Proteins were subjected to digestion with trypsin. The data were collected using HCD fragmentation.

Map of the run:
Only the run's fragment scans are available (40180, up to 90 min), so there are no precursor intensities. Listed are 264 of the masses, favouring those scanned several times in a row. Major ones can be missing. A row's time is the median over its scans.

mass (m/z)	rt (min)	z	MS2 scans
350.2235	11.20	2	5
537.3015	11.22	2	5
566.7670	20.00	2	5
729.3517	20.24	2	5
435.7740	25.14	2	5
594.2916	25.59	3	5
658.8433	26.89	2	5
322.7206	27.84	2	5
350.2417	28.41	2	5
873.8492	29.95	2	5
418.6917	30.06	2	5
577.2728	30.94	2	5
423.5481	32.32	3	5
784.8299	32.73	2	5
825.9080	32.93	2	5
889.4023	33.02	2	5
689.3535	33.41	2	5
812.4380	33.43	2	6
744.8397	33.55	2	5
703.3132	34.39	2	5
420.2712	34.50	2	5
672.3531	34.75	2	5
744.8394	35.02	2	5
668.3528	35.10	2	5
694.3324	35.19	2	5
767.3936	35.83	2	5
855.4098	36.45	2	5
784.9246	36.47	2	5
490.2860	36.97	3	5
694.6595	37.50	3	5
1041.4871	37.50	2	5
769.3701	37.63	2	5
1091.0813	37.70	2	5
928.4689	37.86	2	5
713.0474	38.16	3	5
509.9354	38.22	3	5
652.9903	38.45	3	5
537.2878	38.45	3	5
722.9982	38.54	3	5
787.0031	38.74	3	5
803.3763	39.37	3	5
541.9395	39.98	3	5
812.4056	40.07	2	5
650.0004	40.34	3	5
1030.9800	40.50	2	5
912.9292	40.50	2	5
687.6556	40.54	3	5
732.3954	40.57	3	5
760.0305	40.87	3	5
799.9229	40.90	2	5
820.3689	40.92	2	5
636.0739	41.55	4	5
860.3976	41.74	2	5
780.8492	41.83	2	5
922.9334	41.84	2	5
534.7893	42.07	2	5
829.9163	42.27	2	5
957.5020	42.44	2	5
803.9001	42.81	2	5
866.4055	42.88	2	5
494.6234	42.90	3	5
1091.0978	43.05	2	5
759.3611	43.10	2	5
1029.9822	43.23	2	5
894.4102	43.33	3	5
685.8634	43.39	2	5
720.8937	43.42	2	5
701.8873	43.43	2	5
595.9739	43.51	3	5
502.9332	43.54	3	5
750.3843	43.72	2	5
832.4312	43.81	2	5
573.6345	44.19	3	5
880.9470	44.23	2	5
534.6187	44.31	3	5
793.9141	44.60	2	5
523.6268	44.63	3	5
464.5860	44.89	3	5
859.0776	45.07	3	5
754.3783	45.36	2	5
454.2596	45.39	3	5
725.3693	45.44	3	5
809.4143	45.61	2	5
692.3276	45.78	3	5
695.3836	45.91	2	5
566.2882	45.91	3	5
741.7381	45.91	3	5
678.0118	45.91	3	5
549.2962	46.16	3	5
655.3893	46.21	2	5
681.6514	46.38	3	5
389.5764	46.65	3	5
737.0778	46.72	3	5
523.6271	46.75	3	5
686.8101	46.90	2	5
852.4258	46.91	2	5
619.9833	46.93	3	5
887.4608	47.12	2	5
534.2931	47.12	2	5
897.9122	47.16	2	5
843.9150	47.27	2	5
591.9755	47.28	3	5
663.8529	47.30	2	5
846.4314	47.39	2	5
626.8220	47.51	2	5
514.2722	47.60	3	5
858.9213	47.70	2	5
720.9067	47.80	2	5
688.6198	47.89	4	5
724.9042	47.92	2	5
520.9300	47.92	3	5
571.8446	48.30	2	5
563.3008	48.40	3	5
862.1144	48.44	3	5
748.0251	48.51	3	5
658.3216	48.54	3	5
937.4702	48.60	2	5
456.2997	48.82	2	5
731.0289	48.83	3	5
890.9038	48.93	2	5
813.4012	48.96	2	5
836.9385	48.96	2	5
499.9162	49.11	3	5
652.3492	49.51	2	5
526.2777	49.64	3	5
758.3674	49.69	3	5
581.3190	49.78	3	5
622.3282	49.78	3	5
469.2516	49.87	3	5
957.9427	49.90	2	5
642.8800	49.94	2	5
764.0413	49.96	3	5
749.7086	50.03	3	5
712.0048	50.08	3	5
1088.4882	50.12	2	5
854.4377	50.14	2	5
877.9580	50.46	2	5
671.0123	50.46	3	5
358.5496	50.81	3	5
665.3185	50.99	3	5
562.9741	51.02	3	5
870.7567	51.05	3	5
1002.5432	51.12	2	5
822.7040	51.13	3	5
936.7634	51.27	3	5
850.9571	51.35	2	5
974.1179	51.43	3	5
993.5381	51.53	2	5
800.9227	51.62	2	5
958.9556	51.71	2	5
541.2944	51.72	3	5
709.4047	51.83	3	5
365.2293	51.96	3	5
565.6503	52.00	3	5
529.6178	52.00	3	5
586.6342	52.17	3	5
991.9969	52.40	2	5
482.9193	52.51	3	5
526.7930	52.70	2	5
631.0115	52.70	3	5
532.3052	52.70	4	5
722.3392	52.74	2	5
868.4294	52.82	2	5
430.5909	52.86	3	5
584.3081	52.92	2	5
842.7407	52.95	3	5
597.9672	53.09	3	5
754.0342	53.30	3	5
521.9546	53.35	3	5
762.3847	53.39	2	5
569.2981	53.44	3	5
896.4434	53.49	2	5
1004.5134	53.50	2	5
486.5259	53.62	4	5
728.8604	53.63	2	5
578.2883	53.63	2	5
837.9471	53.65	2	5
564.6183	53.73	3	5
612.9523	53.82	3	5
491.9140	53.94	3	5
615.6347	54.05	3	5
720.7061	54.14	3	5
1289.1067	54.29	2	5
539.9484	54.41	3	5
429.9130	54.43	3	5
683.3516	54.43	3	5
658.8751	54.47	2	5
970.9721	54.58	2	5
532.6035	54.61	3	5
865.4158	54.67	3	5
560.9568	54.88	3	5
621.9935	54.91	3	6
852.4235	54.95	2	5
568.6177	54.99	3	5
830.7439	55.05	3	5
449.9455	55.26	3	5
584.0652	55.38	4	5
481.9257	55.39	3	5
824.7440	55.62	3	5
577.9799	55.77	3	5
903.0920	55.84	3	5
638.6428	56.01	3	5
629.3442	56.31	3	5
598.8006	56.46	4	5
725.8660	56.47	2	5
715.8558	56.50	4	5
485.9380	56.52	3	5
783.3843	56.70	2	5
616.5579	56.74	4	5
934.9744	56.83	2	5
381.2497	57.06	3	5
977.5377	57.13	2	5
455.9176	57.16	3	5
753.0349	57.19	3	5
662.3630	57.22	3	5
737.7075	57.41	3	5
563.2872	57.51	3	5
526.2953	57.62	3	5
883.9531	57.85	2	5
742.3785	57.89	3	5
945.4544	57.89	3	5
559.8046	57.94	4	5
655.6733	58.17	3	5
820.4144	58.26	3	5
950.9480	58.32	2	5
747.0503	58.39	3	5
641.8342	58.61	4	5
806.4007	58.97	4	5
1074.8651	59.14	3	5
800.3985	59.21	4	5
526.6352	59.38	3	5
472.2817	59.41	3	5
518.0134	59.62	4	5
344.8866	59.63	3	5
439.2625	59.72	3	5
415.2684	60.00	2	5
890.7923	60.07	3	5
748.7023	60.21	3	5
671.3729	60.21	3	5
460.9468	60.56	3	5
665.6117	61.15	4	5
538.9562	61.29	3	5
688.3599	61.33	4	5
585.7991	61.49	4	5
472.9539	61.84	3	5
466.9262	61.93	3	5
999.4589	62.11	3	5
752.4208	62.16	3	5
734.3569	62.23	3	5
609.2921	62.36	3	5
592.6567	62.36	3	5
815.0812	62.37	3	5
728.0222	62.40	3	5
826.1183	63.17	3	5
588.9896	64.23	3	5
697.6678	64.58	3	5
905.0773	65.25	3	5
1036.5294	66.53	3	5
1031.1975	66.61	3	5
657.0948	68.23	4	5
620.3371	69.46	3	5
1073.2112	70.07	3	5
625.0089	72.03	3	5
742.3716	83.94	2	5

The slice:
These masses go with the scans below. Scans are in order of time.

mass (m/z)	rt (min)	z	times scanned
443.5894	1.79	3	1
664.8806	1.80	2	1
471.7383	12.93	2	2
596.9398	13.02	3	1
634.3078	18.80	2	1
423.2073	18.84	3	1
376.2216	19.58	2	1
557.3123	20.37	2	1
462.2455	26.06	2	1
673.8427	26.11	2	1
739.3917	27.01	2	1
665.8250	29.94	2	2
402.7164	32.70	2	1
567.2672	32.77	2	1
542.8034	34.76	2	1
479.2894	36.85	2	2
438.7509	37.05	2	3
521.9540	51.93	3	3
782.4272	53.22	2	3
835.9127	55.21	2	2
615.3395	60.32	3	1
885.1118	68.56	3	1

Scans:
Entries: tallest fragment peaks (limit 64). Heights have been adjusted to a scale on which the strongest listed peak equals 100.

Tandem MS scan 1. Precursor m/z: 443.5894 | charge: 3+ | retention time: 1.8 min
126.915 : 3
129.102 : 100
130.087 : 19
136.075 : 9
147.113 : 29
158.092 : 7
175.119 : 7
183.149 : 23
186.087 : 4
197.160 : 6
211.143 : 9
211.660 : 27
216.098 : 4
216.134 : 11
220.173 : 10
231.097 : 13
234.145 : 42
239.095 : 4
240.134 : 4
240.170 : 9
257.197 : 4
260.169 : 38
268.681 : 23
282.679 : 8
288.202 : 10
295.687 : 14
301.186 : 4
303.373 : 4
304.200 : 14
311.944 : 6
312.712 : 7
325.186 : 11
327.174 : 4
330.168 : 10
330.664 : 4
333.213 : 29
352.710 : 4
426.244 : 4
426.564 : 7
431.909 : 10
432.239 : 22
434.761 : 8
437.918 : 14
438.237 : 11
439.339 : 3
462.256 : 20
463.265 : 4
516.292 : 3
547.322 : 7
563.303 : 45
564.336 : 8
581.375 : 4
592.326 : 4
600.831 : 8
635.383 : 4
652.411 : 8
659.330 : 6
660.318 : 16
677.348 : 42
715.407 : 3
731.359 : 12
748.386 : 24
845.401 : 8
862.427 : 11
Peptide: KKPINANTEVSK
How sure: 99%
Ion assignments: 129.102 is b2++; 130.087 is y1-NH3; 147.113 is y1; 158.092 is internal NA-CO; 183.149 is internal PI-CO; 186.087 is internal NA; 211.143 is internal PI; 216.098 is internal NT; 216.134 is y2-H2O; 231.097 is internal TE; 234.145 is y2; 240.170 is b2-NH3; 257.197 is b2; 282.679 is b5-NH3++; 325.186 is internal PIN; 330.168 is y6-H2O++; 330.664 is y6-NH3++; 333.213 is y3; 437.918 is precursor-NH3+++; 462.256 is y4; 563.303 is y5; 581.375 is b5; 592.326 is y11-NH3++; 600.831 is y11++; 635.383 is b6-NH3; 652.411 is b6; 659.330 is y6-H2O; 660.318 is y6-NH3; 677.348 is y6; 731.359 is y7-NH3; 748.386 is y7; 845.401 is y8-NH3; 862.427 is y8

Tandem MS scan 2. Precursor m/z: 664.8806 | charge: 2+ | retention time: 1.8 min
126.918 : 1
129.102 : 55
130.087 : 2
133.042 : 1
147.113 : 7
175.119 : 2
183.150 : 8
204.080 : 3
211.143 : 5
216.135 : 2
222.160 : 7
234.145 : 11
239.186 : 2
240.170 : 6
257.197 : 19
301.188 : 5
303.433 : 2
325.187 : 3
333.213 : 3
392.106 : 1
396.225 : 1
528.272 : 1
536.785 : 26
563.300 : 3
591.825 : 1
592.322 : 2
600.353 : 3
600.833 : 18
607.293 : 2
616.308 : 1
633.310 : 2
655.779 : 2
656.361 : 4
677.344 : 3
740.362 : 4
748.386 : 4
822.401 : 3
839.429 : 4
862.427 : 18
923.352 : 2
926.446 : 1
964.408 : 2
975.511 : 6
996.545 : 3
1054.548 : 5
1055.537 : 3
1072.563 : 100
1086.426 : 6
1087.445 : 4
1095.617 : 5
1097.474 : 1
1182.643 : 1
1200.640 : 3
Same neutral mass as scan 1, at another charge and at about the same time. Shared peaks include scan 1's y1, y2, y3, y5, y6, y7, y8 and y11++.
Peptide: KKPINANTEVSK
How sure: 99%
Ion assignments: 129.102 is y1-H2O; 130.087 is y1-NH3; 147.113 is y1; 183.150 is internal PI-CO; 211.143 is internal PI; 216.135 is y2-H2O; 234.145 is y2; 239.186 is b2-H2O; 240.170 is b2-NH3; 257.197 is b2; 325.187 is internal PIN; 333.213 is y3; 396.225 is internal PINA; 528.272 is y10-NH3++; 536.785 is y10++; 563.300 is y5; 591.825 is b11++; 592.322 is y11-NH3++; 600.833 is y11++; 656.361 is precursor-NH3++; 677.344 is y6; 748.386 is y7; 862.427 is y8; 975.511 is y9; 996.545 is b9; 1054.548 is y10-H2O; 1055.537 is y10-NH3; 1072.563 is y10; 1095.617 is b10; 1182.643 is b11

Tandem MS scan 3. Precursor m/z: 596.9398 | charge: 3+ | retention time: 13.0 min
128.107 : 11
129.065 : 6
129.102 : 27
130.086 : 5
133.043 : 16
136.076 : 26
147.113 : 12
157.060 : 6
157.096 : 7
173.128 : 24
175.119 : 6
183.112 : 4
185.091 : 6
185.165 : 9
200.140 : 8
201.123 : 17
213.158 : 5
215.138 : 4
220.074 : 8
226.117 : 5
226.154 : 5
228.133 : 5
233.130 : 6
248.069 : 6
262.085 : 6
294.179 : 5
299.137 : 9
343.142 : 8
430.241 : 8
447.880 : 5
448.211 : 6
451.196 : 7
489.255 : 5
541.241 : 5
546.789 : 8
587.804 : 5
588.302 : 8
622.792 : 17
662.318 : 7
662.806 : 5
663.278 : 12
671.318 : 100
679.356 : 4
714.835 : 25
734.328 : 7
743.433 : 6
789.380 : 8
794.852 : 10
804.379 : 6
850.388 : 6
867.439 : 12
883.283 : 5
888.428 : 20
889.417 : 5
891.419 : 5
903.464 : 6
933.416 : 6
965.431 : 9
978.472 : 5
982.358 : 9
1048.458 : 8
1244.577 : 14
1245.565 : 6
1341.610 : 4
Peptide: VTC[Carbamidomethyl]SPPVC[Carbamidomethyl]PKPDC[Carbamidomethyl]SGK
How sure: 99%
Ion assignments: 129.102 is y1-H2O; 130.086 is y1-NH3; 133.043 is Imm-C(cam); 147.113 is y1; 157.096 is internal SP-CO; 173.128 is a2; 183.112 is b2-H2O; 185.091 is internal SP; 201.123 is b2; 220.074 is internal C[Carbamidomethyl]S-CO; 226.154 is internal PK; 248.069 is internal C[Carbamidomethyl]S; 262.085 is internal TC[Carbamidomethyl]; 343.142 is b3-H2O; 451.196 is y4; 622.792 is y11++; 662.318 is y12-H2O++; 662.806 is y12-NH3++; 663.278 is y6; 671.318 is y12++; 679.356 is internal PPVC[Carbamidomethyl]PK; 714.835 is y13++; 794.852 is y14++; 888.428 is y8; 1048.458 is y9; 1244.577 is y11

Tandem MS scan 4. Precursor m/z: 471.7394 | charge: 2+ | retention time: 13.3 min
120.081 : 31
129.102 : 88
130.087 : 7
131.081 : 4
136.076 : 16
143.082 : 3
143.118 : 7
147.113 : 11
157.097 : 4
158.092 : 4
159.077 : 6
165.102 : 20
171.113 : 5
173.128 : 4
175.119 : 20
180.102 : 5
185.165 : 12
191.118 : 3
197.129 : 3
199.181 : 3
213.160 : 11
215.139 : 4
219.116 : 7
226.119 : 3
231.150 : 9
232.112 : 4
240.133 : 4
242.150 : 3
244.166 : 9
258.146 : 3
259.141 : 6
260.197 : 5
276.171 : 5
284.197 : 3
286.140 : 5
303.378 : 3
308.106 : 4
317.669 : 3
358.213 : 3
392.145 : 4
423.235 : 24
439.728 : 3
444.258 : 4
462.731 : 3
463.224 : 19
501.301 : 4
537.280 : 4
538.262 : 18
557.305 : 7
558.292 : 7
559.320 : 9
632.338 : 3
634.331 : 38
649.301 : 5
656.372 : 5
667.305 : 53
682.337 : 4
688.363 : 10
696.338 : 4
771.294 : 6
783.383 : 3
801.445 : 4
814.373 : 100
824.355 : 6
Peptide: KFEDFTR
How sure: 99%
Ion assignments: 120.081 is Imm-F; 158.092 is y1-NH3; 175.119 is y1; 259.141 is b2-NH3; 276.171 is b2; 392.145 is internal FED; 423.235 is y3; 462.731 is precursor-H2O++; 463.224 is precursor-NH3++; 538.262 is y4; 649.301 is b5-H2O; 667.305 is b5; 814.373 is y6

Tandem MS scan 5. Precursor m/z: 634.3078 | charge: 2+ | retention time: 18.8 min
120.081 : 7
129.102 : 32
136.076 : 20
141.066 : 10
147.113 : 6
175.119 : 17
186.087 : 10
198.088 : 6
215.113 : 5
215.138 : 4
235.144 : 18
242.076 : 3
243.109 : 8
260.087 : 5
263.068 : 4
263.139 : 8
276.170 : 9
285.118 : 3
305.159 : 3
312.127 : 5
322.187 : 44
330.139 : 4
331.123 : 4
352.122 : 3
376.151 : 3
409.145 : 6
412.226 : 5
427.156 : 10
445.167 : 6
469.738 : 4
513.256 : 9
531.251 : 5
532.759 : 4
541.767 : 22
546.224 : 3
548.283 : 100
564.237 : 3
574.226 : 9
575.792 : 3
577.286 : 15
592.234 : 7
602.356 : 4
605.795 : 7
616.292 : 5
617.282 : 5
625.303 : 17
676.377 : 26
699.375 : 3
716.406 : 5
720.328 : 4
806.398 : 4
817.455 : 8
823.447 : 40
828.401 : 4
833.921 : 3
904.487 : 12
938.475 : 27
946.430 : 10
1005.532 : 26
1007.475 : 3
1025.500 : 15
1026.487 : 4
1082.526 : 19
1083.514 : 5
Peptide: GGAGSDFKPEFR
How sure: 99%
Ion assignments: 120.081 is Imm-F; 175.119 is y1; 186.087 is b3; 215.113 is a4; 242.076 is internal GSD-H2O; 243.109 is b4; 260.087 is internal GSD; 276.170 is internal FK; 305.159 is y2-NH3; 312.127 is b5-H2O; 322.187 is y2; 330.139 is b5; 331.123 is internal AGSD; 412.226 is y6++; 427.156 is b6-H2O; 445.167 is b6; 469.738 is y7++; 513.256 is y8++; 531.251 is y4-NH3; 532.759 is y9-H2O++; 541.767 is y9++; 548.283 is y4; 564.237 is a7; 574.226 is b7-H2O; 577.286 is y10++; 592.234 is b7; 605.795 is y11++; 625.303 is precursor-H2O++; 676.377 is y5; 720.328 is b8; 823.447 is y6; 938.475 is y7; 946.430 is b10; 1025.500 is y8; 1082.526 is y9

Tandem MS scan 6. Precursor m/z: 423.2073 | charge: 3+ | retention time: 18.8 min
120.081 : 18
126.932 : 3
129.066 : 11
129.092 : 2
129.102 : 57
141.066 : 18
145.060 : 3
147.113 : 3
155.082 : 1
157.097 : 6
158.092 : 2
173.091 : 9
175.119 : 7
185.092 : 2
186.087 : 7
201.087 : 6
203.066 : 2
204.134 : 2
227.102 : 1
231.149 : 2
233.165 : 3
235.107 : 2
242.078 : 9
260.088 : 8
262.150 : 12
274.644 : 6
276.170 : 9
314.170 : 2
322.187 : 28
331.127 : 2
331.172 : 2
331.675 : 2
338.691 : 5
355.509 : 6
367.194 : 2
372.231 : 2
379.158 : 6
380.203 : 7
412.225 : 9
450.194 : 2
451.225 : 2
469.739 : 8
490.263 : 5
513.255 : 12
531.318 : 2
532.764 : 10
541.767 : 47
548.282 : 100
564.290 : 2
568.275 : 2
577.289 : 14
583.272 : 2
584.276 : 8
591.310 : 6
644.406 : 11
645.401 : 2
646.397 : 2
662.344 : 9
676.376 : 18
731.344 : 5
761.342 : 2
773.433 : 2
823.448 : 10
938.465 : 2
The same neutral mass as scan 5, at another charge and at about the same time. Recurring here: that scan's y5, y6, y6++, y7, y7++, y8++, y9++ and y10++.
Peptide: GGAGSDFKPEFR
How sure: 99%
Ion assignments: 120.081 is Imm-F; 129.066 is internal GA; 145.060 is internal GS; 158.092 is a3; 175.119 is y1; 186.087 is b3; 203.066 is internal SD; 227.102 is internal PE; 242.078 is internal GSD-H2O; 260.088 is internal GSD; 274.644 is y4++; 276.170 is internal FK; 322.187 is y2; 338.691 is y5++; 412.225 is y6++; 451.225 is y3; 469.739 is y7++; 513.255 is y8++; 532.764 is y9-H2O++; 541.767 is y9++; 548.282 is y4; 568.275 is y10-H2O++; 577.289 is y10++; 676.376 is y5; 823.448 is y6; 938.465 is y7

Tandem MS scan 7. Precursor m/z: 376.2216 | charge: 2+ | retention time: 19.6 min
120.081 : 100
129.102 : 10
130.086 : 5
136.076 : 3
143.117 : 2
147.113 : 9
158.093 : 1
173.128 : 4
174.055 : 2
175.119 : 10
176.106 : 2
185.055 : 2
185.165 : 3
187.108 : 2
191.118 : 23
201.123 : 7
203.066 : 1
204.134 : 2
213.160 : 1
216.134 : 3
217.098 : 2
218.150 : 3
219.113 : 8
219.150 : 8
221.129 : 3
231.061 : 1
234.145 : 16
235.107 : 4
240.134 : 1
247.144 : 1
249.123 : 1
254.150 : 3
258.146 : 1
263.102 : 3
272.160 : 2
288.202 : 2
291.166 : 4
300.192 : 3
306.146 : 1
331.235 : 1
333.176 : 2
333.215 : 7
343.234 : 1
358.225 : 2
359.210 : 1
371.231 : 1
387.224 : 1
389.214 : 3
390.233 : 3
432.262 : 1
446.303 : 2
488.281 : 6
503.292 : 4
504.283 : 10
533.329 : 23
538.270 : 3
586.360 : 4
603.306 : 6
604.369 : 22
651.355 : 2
Peptide: FASLVSK
How sure: 90%
Ion assignments: 120.081 is Imm-F; 129.102 is y1-H2O; 130.086 is y1-NH3; 147.113 is y1; 173.128 is internal SL-CO; 185.165 is internal LV-CO; 187.108 is internal VS; 191.118 is a2; 201.123 is internal SL; 213.160 is internal LV; 216.134 is y2-H2O; 219.113 is b2; 234.145 is y2; 254.150 is internal ASL-H2O; 272.160 is internal ASL; 300.192 is internal SLV; 306.146 is b3; 333.215 is y3; 371.231 is internal ASLV; 387.224 is internal SLVS; 446.303 is y4; 533.329 is y5; 586.360 is y6-H2O; 604.369 is y6

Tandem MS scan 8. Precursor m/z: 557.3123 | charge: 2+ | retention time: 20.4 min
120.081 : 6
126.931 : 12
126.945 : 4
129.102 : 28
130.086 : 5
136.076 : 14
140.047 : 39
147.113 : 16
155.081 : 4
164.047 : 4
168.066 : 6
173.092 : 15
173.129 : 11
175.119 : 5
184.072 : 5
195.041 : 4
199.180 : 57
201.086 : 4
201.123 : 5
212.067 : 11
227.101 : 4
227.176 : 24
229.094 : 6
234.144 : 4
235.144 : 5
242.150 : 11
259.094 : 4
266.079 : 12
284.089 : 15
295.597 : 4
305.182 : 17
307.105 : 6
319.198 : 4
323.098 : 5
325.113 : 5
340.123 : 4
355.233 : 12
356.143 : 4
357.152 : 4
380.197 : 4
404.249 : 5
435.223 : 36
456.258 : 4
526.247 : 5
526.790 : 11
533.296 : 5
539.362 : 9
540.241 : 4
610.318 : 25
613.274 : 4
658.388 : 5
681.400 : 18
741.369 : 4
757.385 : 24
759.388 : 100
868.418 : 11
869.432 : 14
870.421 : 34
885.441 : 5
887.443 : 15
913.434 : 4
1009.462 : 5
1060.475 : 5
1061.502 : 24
Peptide: IIQPEEVASK
How sure: 99%
Ion assignments: 129.102 is y1-H2O; 130.086 is y1-NH3; 147.113 is y1; 199.180 is a2; 227.101 is internal PE; 227.176 is b2; 234.144 is y2; 242.150 is internal IQ; 259.094 is internal EE; 305.182 is y3; 355.233 is b3; 356.143 is internal PEE; 380.197 is y7++; 404.249 is y4; 435.223 is y8-H2O++; 526.247 is internal PEEVA; 533.296 is y5; 741.369 is y7-H2O; 759.388 is y7; 869.432 is y8-H2O; 870.421 is y8-NH3; 887.443 is y8

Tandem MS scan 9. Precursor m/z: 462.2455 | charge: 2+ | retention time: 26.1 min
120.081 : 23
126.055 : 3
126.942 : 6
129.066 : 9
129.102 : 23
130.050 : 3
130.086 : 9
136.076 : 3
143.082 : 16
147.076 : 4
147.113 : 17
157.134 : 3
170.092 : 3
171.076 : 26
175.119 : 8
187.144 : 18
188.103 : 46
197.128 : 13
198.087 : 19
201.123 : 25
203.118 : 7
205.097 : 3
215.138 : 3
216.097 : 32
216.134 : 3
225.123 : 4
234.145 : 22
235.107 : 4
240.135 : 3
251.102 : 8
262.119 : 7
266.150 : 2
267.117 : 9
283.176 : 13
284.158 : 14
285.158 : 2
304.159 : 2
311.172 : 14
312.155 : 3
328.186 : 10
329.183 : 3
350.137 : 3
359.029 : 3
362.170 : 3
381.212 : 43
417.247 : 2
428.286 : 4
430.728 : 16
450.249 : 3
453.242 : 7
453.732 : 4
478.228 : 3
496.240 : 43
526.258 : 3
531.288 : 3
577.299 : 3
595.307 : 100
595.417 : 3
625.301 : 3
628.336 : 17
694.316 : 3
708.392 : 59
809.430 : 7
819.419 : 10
Peptide: NTIVDFSK
How sure: 99%
Ion assignments: 120.081 is Imm-F; 129.102 is y1-H2O; 130.086 is y1-NH3; 147.113 is y1; 187.144 is internal TI-CO; 188.103 is a2; 197.128 is internal TI-H2O; 198.087 is b2-H2O; 215.138 is internal TI; 216.097 is b2; 216.134 is y2-H2O; 234.145 is y2; 235.107 is internal FS; 311.172 is b3-H2O; 312.155 is b3-NH3; 328.186 is internal IVD; 329.183 is b3; 350.137 is internal DFS; 362.170 is internal VDF; 381.212 is y3; 453.242 is precursor-H2O++; 453.732 is precursor-NH3++; 478.228 is y4-H2O; 496.240 is y4; 577.299 is y5-H2O; 595.307 is y5; 708.392 is y6

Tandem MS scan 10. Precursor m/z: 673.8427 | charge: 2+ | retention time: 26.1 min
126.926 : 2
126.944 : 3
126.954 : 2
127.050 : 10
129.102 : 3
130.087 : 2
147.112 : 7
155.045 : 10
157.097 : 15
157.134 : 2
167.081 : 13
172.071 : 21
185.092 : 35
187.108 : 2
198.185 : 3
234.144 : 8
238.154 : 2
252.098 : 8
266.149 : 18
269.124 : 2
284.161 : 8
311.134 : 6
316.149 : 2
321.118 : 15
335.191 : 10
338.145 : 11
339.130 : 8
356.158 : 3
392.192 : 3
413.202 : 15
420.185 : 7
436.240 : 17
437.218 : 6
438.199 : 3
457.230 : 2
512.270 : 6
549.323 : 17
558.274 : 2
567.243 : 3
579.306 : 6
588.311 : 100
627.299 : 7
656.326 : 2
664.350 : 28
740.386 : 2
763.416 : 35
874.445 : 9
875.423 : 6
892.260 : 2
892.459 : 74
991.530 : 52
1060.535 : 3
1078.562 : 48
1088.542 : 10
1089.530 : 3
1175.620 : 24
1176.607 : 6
Peptide: GNPSVEVDITTSK
How sure: 99%
Ion assignments: 129.102 is y1-H2O; 130.087 is y1-NH3; 147.112 is y1; 155.045 is b2-NH3; 157.097 is internal PS-CO; 167.081 is internal PS-H2O; 172.071 is b2; 185.092 is internal PS; 187.108 is internal SV; 234.144 is y2; 252.098 is b3-NH3; 266.149 is internal PSV-H2O; 269.124 is b3; 284.161 is internal PSV; 316.149 is internal SVE; 335.191 is y3; 338.145 is b4-H2O; 339.130 is b4-NH3; 356.158 is b4; 413.202 is internal PSVE; 436.240 is y4; 437.218 is b5-H2O; 438.199 is b5-NH3; 457.230 is internal EVDI; 512.270 is internal PSVEV; 549.323 is y5; 567.243 is b6-NH3; 579.306 is y11-H2O++; 588.311 is y11++; 627.299 is internal PSVEVD; 664.350 is y6; 763.416 is y7; 874.445 is y8-H2O; 892.459 is y8; 991.530 is y9; 1078.562 is y10; 1175.620 is y11

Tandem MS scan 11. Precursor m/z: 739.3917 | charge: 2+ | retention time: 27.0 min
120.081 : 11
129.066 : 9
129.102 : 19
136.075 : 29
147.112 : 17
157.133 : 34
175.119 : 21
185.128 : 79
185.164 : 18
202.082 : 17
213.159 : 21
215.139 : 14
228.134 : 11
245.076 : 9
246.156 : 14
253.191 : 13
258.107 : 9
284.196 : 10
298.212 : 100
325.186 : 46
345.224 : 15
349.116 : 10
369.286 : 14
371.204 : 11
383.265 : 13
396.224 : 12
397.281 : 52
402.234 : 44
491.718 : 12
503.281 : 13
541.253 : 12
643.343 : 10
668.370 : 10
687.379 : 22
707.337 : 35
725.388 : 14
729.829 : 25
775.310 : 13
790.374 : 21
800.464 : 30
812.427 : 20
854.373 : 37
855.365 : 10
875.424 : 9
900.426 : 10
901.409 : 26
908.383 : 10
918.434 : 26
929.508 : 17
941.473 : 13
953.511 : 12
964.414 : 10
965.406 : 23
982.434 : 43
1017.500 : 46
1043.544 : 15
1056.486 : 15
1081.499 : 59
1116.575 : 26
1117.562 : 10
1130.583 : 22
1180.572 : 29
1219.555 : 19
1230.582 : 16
Peptide: AIIVVQM[Oxidation]GM[Oxidation]TPSAK
How sure: 99%
Ion assignments: 129.102 is y1-H2O; 147.112 is y1; 157.133 is a2; 185.128 is b2; 185.164 is internal IV-CO; 213.159 is internal IV; 228.134 is internal VQ; 298.212 is b3; 369.286 is a4; 397.281 is b4; 402.234 is y4; 491.718 is y9++; 503.281 is y5; 541.253 is y10++; 643.343 is y7-CH4SO; 707.337 is y7; 790.374 is y8-CH4SO; 854.373 is y8; 918.434 is y9-CH4SO; 964.414 is y9-H2O; 965.406 is y9-NH3; 982.434 is y9; 1017.500 is y10-CH4SO; 1081.499 is y10; 1116.575 is y11-CH4SO; 1180.572 is y11

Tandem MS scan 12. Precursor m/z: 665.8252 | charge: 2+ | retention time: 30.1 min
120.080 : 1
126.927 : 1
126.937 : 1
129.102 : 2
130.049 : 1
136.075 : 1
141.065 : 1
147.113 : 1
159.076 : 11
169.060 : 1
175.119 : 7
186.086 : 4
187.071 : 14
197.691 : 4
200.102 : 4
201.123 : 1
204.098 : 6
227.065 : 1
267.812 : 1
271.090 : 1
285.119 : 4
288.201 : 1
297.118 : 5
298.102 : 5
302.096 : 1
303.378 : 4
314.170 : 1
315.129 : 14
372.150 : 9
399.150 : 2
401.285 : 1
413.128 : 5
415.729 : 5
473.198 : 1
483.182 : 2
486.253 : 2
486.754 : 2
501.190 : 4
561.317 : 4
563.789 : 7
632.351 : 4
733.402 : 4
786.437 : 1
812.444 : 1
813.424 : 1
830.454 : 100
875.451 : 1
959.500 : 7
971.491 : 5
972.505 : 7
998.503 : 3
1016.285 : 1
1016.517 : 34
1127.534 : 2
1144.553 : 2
Peptide: DAQGEPTAC[Carbamidomethyl]LIR
How sure: 99%
Ion assignments: 159.076 is a2; 169.060 is b2-H2O; 175.119 is y1; 186.086 is internal QG; 187.071 is b2; 200.102 is internal AQ; 288.201 is y2; 297.118 is b3-H2O; 298.102 is b3-NH3; 315.129 is b3; 372.150 is b4; 401.285 is y3; 415.729 is y7++; 473.198 is a5; 483.182 is b5-H2O; 501.190 is b5; 561.317 is y4; 563.789 is y10-H2O++; 632.351 is y5; 733.402 is y6; 812.444 is y7-H2O; 813.424 is y7-NH3; 830.454 is y7; 959.500 is y8; 998.503 is y9-H2O; 1016.517 is y9

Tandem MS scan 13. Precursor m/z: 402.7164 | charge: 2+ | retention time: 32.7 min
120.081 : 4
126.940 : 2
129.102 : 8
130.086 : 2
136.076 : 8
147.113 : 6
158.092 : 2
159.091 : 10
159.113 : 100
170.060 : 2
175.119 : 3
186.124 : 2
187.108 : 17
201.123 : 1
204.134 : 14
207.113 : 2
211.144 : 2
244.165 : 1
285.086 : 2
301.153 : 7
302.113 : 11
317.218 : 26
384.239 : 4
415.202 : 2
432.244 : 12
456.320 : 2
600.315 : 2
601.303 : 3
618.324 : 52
Peptide: SVWDLGK
How sure: 99%
Ion assignments: 129.102 is y1-H2O; 130.086 is y1-NH3; 147.113 is y1; 159.091 is Imm-W; 159.113 is a2; 186.124 is y2-H2O; 187.108 is b2; 204.134 is y2; 301.153 is y5-NH3++; 302.113 is internal WD; 317.218 is y3; 432.244 is y4; 600.315 is y5-H2O; 601.303 is b5; 618.324 is y5

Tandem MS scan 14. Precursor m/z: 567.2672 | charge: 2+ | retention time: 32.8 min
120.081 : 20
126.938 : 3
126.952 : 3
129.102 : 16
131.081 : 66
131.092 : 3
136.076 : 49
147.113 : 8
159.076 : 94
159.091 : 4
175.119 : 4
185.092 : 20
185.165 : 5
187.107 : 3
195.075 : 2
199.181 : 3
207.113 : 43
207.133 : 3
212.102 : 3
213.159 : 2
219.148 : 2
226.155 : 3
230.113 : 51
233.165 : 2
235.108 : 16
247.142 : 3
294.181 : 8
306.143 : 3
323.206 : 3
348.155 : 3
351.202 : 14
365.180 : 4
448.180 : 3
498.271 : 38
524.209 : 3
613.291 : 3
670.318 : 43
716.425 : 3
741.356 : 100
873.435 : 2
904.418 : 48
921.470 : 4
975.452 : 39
Peptide: SAAYAGDFGFK
How sure: 99%
Ion assignments: 120.081 is Imm-F; 129.102 is y1-H2O; 131.081 is a2; 136.076 is Imm-Y; 147.113 is y1; 159.076 is b2; 207.113 is internal AY-CO; 212.102 is b3-H2O; 230.113 is b3; 235.108 is internal AY; 294.181 is y2; 306.143 is internal AAY; 351.202 is y3; 498.271 is y4; 613.291 is y5; 670.318 is y6; 741.356 is y7; 904.418 is y8; 975.452 is y9

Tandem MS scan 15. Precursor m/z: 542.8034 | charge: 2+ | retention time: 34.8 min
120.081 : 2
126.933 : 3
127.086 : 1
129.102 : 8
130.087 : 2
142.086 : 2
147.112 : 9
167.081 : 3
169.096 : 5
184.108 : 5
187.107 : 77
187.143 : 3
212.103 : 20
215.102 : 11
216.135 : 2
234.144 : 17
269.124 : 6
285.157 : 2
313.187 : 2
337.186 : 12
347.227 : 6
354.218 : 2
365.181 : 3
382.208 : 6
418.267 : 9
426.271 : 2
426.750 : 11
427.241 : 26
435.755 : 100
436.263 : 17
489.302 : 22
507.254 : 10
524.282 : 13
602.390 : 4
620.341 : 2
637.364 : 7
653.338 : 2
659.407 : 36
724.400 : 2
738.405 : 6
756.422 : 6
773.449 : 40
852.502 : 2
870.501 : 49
Peptide: DVPNGLAAISK
How sure: 50%
Could also be: DVPNGLAALSK (50%)
Ion assignments, assuming the first: 129.102 is y1-H2O; 130.087 is y1-NH3; 147.112 is y1; 184.108 is internal PN-CO; 187.107 is a2; 212.103 is internal PN; 215.102 is b2; 216.135 is y2-H2O; 234.144 is y2; 269.124 is internal PNG; 285.157 is internal NGL; 313.187 is internal GLAA; 347.227 is y3; 382.208 is internal PNGL; 418.267 is y4; 426.750 is y9-H2O++; 427.241 is y9-NH3++; 435.755 is y9++; 489.302 is y5; 524.282 is internal PNGLAA; 602.390 is y6; 659.407 is y7; 756.422 is y8-NH3; 773.449 is y8; 870.501 is y9

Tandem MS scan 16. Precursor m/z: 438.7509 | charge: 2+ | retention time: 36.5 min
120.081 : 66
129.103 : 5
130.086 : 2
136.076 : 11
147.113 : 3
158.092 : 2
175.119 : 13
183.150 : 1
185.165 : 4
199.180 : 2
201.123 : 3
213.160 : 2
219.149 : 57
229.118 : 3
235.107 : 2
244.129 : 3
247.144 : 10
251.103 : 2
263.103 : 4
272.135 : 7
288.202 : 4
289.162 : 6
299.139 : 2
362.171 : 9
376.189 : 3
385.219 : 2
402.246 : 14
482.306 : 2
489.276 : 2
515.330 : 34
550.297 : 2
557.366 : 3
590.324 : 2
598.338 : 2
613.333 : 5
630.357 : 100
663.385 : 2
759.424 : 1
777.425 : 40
Peptide: VFDLINR
How sure: 99%
Ion assignments: 120.081 is Imm-F; 158.092 is y1-NH3; 175.119 is y1; 201.123 is internal DL-CO; 219.149 is a2; 229.118 is internal DL; 235.107 is internal FD-CO; 247.144 is b2; 263.103 is internal FD; 272.135 is y2-NH3; 289.162 is y2; 362.171 is b3; 376.189 is internal FDL; 385.219 is y3-NH3; 402.246 is y3; 515.330 is y4; 613.333 is y5-NH3; 630.357 is y5; 777.425 is y6

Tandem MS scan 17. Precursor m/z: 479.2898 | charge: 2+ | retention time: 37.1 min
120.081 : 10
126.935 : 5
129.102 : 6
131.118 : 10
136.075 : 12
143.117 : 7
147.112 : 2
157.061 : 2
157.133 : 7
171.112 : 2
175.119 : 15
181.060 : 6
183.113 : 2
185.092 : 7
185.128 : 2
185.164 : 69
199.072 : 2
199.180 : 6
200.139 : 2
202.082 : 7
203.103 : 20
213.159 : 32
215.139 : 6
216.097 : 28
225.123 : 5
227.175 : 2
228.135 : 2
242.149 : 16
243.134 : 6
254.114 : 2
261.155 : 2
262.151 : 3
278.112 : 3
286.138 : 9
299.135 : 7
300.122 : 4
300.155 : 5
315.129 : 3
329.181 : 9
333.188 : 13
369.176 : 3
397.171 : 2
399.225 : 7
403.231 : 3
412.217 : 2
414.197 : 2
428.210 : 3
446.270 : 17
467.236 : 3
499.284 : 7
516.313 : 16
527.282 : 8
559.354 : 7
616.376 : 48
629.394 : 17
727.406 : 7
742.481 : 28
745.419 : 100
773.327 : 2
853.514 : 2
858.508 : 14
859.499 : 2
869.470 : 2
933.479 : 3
Peptide: VLEGLLASR
How sure: 99%
Ion assignments: 143.117 is internal GL-CO; 157.133 is internal LA-CO; 171.112 is internal GL; 175.119 is y1; 185.128 is internal LA; 185.164 is a2; 199.180 is internal LL-CO; 213.159 is b2; 215.139 is internal LE-CO; 225.123 is internal LE-H2O; 227.175 is internal LL; 243.134 is internal LE; 262.151 is y2; 300.155 is internal LEG; 333.188 is y3; 399.225 is b4; 446.270 is y4; 559.354 is y5; 616.376 is y6; 727.406 is y7-H2O; 745.419 is y7; 858.508 is y8

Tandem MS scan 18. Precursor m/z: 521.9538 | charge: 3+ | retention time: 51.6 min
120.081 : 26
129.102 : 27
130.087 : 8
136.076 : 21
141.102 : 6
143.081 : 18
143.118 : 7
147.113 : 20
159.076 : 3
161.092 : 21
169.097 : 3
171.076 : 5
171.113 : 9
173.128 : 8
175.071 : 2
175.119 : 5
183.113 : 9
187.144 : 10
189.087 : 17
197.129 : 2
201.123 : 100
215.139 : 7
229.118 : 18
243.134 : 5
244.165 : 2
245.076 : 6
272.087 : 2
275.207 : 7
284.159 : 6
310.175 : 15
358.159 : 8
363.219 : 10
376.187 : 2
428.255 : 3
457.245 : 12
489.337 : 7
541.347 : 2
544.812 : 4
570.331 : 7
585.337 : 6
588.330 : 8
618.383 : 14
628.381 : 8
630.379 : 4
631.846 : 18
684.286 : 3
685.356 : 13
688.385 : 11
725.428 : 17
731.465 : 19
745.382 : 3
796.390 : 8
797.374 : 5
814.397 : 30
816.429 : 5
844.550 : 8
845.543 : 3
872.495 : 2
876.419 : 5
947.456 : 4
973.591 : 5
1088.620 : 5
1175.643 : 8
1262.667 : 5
Peptide: STLSSDELLETIKK
How sure: 99%
Ion assignments: 129.102 is y1-H2O; 130.087 is y1-NH3; 147.113 is y1; 161.092 is a2; 171.076 is b2-H2O; 189.087 is b2; 275.207 is y2; 284.159 is b3-H2O; 358.159 is internal DEL; 489.337 is y4; 544.812 is y9++; 588.330 is y10++; 618.383 is y5; 631.846 is y11++; 688.385 is y12++; 731.465 is y6; 844.550 is y7; 973.591 is y8; 1088.620 is y9; 1175.643 is y10

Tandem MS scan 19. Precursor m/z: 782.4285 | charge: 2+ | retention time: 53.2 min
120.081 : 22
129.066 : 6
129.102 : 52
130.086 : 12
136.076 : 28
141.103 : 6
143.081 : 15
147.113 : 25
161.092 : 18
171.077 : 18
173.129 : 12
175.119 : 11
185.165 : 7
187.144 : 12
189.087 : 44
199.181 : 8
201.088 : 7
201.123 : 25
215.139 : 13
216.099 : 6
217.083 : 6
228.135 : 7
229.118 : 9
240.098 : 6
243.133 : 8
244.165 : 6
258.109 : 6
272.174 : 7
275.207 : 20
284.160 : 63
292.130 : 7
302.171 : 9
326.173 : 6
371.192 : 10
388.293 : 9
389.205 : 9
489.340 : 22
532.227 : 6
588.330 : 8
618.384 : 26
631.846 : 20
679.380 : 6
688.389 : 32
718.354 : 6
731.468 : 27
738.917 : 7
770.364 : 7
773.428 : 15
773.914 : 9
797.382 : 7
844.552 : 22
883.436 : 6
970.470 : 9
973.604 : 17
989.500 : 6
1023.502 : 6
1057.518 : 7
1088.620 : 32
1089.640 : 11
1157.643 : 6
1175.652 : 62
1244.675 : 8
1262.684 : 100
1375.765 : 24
The same neutral mass as scan 18, at another charge, but 2 min later. Recurring here: scan 18's y5, y6, y7, y9, y10, y10++, y11++ and y12++.
Peptide: STLSSDELLETIKK
How sure: 99%
Ion assignments: 129.102 is y1-H2O; 130.086 is y1-NH3; 147.113 is y1; 161.092 is a2; 171.077 is b2-H2O; 173.129 is internal LS-CO; 187.144 is internal TL-CO; 189.087 is b2; 201.123 is internal LS; 215.139 is internal TL; 243.133 is internal EL; 275.207 is y2; 284.160 is b3-H2O; 302.171 is b3; 371.192 is b4-H2O; 388.293 is y3; 389.205 is b4; 489.340 is y4; 588.330 is y10++; 618.384 is y5; 631.846 is y11++; 679.380 is y12-H2O++; 688.389 is y12++; 731.468 is y6; 738.917 is y13++; 773.428 is precursor-H2O++; 773.914 is precursor-NH3++; 844.552 is y7; 1088.620 is y9; 1157.643 is y10-H2O; 1175.652 is y10; 1244.675 is y11-H2O; 1262.684 is y11; 1375.765 is y12

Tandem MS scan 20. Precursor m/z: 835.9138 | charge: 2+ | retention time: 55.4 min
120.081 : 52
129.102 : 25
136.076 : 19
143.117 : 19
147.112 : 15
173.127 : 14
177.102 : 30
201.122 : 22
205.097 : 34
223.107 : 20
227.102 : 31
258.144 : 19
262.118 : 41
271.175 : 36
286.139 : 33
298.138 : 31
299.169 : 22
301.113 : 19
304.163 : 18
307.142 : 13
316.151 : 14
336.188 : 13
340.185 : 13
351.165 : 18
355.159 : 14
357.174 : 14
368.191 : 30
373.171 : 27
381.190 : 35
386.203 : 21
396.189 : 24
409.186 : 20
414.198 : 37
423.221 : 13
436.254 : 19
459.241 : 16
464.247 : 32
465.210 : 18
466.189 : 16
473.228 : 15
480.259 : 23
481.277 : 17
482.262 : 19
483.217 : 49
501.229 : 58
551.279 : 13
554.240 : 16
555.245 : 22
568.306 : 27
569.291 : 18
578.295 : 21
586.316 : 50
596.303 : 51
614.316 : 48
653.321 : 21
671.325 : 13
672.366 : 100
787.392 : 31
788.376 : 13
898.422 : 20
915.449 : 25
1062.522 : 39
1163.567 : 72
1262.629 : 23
Peptide: GFGFVTFQDPNSVQK
How sure: 99%
Ion assignments: 120.081 is Imm-F; 129.102 is y1-H2O; 147.112 is y1; 177.102 is a2; 205.097 is b2; 258.144 is y2-NH3; 262.118 is b3; 304.163 is internal GFV; 381.190 is a4; 409.186 is b4; 672.366 is y6; 787.392 is y7; 898.422 is y8-NH3; 915.449 is y8; 1062.522 is y9; 1163.567 is y10; 1262.629 is y11

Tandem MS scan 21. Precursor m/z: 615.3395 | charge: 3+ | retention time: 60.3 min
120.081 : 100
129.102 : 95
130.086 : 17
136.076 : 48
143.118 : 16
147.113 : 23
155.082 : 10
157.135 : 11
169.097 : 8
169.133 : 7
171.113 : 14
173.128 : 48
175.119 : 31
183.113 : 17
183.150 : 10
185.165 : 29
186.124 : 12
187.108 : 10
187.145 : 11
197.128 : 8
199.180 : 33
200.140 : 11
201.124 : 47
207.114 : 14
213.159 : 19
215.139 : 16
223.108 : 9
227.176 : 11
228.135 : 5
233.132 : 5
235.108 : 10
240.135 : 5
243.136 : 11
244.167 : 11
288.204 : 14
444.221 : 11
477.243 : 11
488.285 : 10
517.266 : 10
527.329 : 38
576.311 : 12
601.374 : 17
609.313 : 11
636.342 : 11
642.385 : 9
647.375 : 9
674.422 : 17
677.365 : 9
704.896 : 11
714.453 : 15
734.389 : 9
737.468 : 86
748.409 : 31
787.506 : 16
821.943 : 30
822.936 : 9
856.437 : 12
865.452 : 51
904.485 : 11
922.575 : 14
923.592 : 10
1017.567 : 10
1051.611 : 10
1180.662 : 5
Peptide: ISFSDLEEGKPIPGVVR as its M+1 isotope
How sure: 99%
Ion assignments: 120.081 is Imm-F; 155.082 is internal PG; 173.128 is a2; 175.119 is y1; 183.113 is b2-H2O; 186.124 is internal GK; 201.124 is b2; 207.114 is internal SF-CO; 215.139 is internal LE-CO; 235.108 is internal SF; 243.136 is internal LE; 527.329 is y5; 647.375 is y12++; 704.896 is y13++; 737.468 is y7; 748.409 is y14++; 821.943 is y15++; 865.452 is y16++; 922.575 is y9; 1051.611 is y10; 1180.662 is y11

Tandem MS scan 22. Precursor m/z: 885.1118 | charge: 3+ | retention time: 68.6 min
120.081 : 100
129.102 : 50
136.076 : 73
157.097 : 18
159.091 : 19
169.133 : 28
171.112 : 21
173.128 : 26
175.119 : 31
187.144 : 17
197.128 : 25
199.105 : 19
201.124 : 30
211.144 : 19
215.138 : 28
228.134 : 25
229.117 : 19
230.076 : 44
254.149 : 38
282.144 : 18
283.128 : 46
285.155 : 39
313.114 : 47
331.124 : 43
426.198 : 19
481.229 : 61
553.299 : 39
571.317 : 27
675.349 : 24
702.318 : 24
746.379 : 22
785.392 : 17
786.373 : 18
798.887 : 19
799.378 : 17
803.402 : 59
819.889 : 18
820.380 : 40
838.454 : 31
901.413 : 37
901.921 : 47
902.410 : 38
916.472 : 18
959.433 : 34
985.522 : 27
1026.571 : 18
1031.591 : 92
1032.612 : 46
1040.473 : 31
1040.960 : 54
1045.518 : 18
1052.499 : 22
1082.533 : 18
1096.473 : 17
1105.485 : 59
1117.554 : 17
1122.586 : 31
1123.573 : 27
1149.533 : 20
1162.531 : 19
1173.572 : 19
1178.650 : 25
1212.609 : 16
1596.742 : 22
Peptide: ALQVNLDN[Deamidated]TIYGSFAEIGAGQEVSR
How sure: 30%
Could also be: ALQVNLDNTIYGSFAEIGAGQEVSR as its M+1 isotope (30%); ALQVN[Deamidated]LDNTIYGSFAEIGAGQEVSR (25%)
Ion assignments, assuming the first: 120.081 is Imm-F; 136.076 is Imm-Y; 175.119 is y1; 675.349 is y6; 746.379 is y7; 785.392 is y8-H2O; 786.373 is y8-NH3; 803.402 is y8; 916.472 is y9; 1045.518 is y10

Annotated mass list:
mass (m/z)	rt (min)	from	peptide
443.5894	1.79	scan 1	KKPINANTEVSK
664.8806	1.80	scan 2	KKPINANTEVSK
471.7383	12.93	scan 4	KFEDFTR
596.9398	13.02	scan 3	VTC[Carbamidomethyl]SPPVC[Carbamidomethyl]PKPDC[Carbamidomethyl]SGK
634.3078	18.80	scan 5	GGAGSDFKPEFR
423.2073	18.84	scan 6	GGAGSDFKPEFR
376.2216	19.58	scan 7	FASLVSK
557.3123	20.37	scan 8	IIQPEEVASK
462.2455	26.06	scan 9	NTIVDFSK
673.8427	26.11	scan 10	GNPSVEVDITTSK
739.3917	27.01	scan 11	AIIVVQM[Oxidation]GM[Oxidation]TPSAK
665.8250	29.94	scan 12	DAQGEPTAC[Carbamidomethyl]LIR
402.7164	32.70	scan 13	SVWDLGK
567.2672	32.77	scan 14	SAAYAGDFGFK
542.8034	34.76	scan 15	DVPNGLAAISK (I or L uncertain)
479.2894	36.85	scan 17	VLEGLLASR
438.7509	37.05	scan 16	VFDLINR
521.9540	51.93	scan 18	STLSSDELLETIKK
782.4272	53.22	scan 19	STLSSDELLETIKK
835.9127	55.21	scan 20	GFGFVTFQDPNSVQK
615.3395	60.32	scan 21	ISFSDLEEGKPIPGVVR as its M+1 isotope
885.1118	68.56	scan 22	ALQVNLDN[Deamidated]TIYGSFAEIGAGQEVSR (uncertain)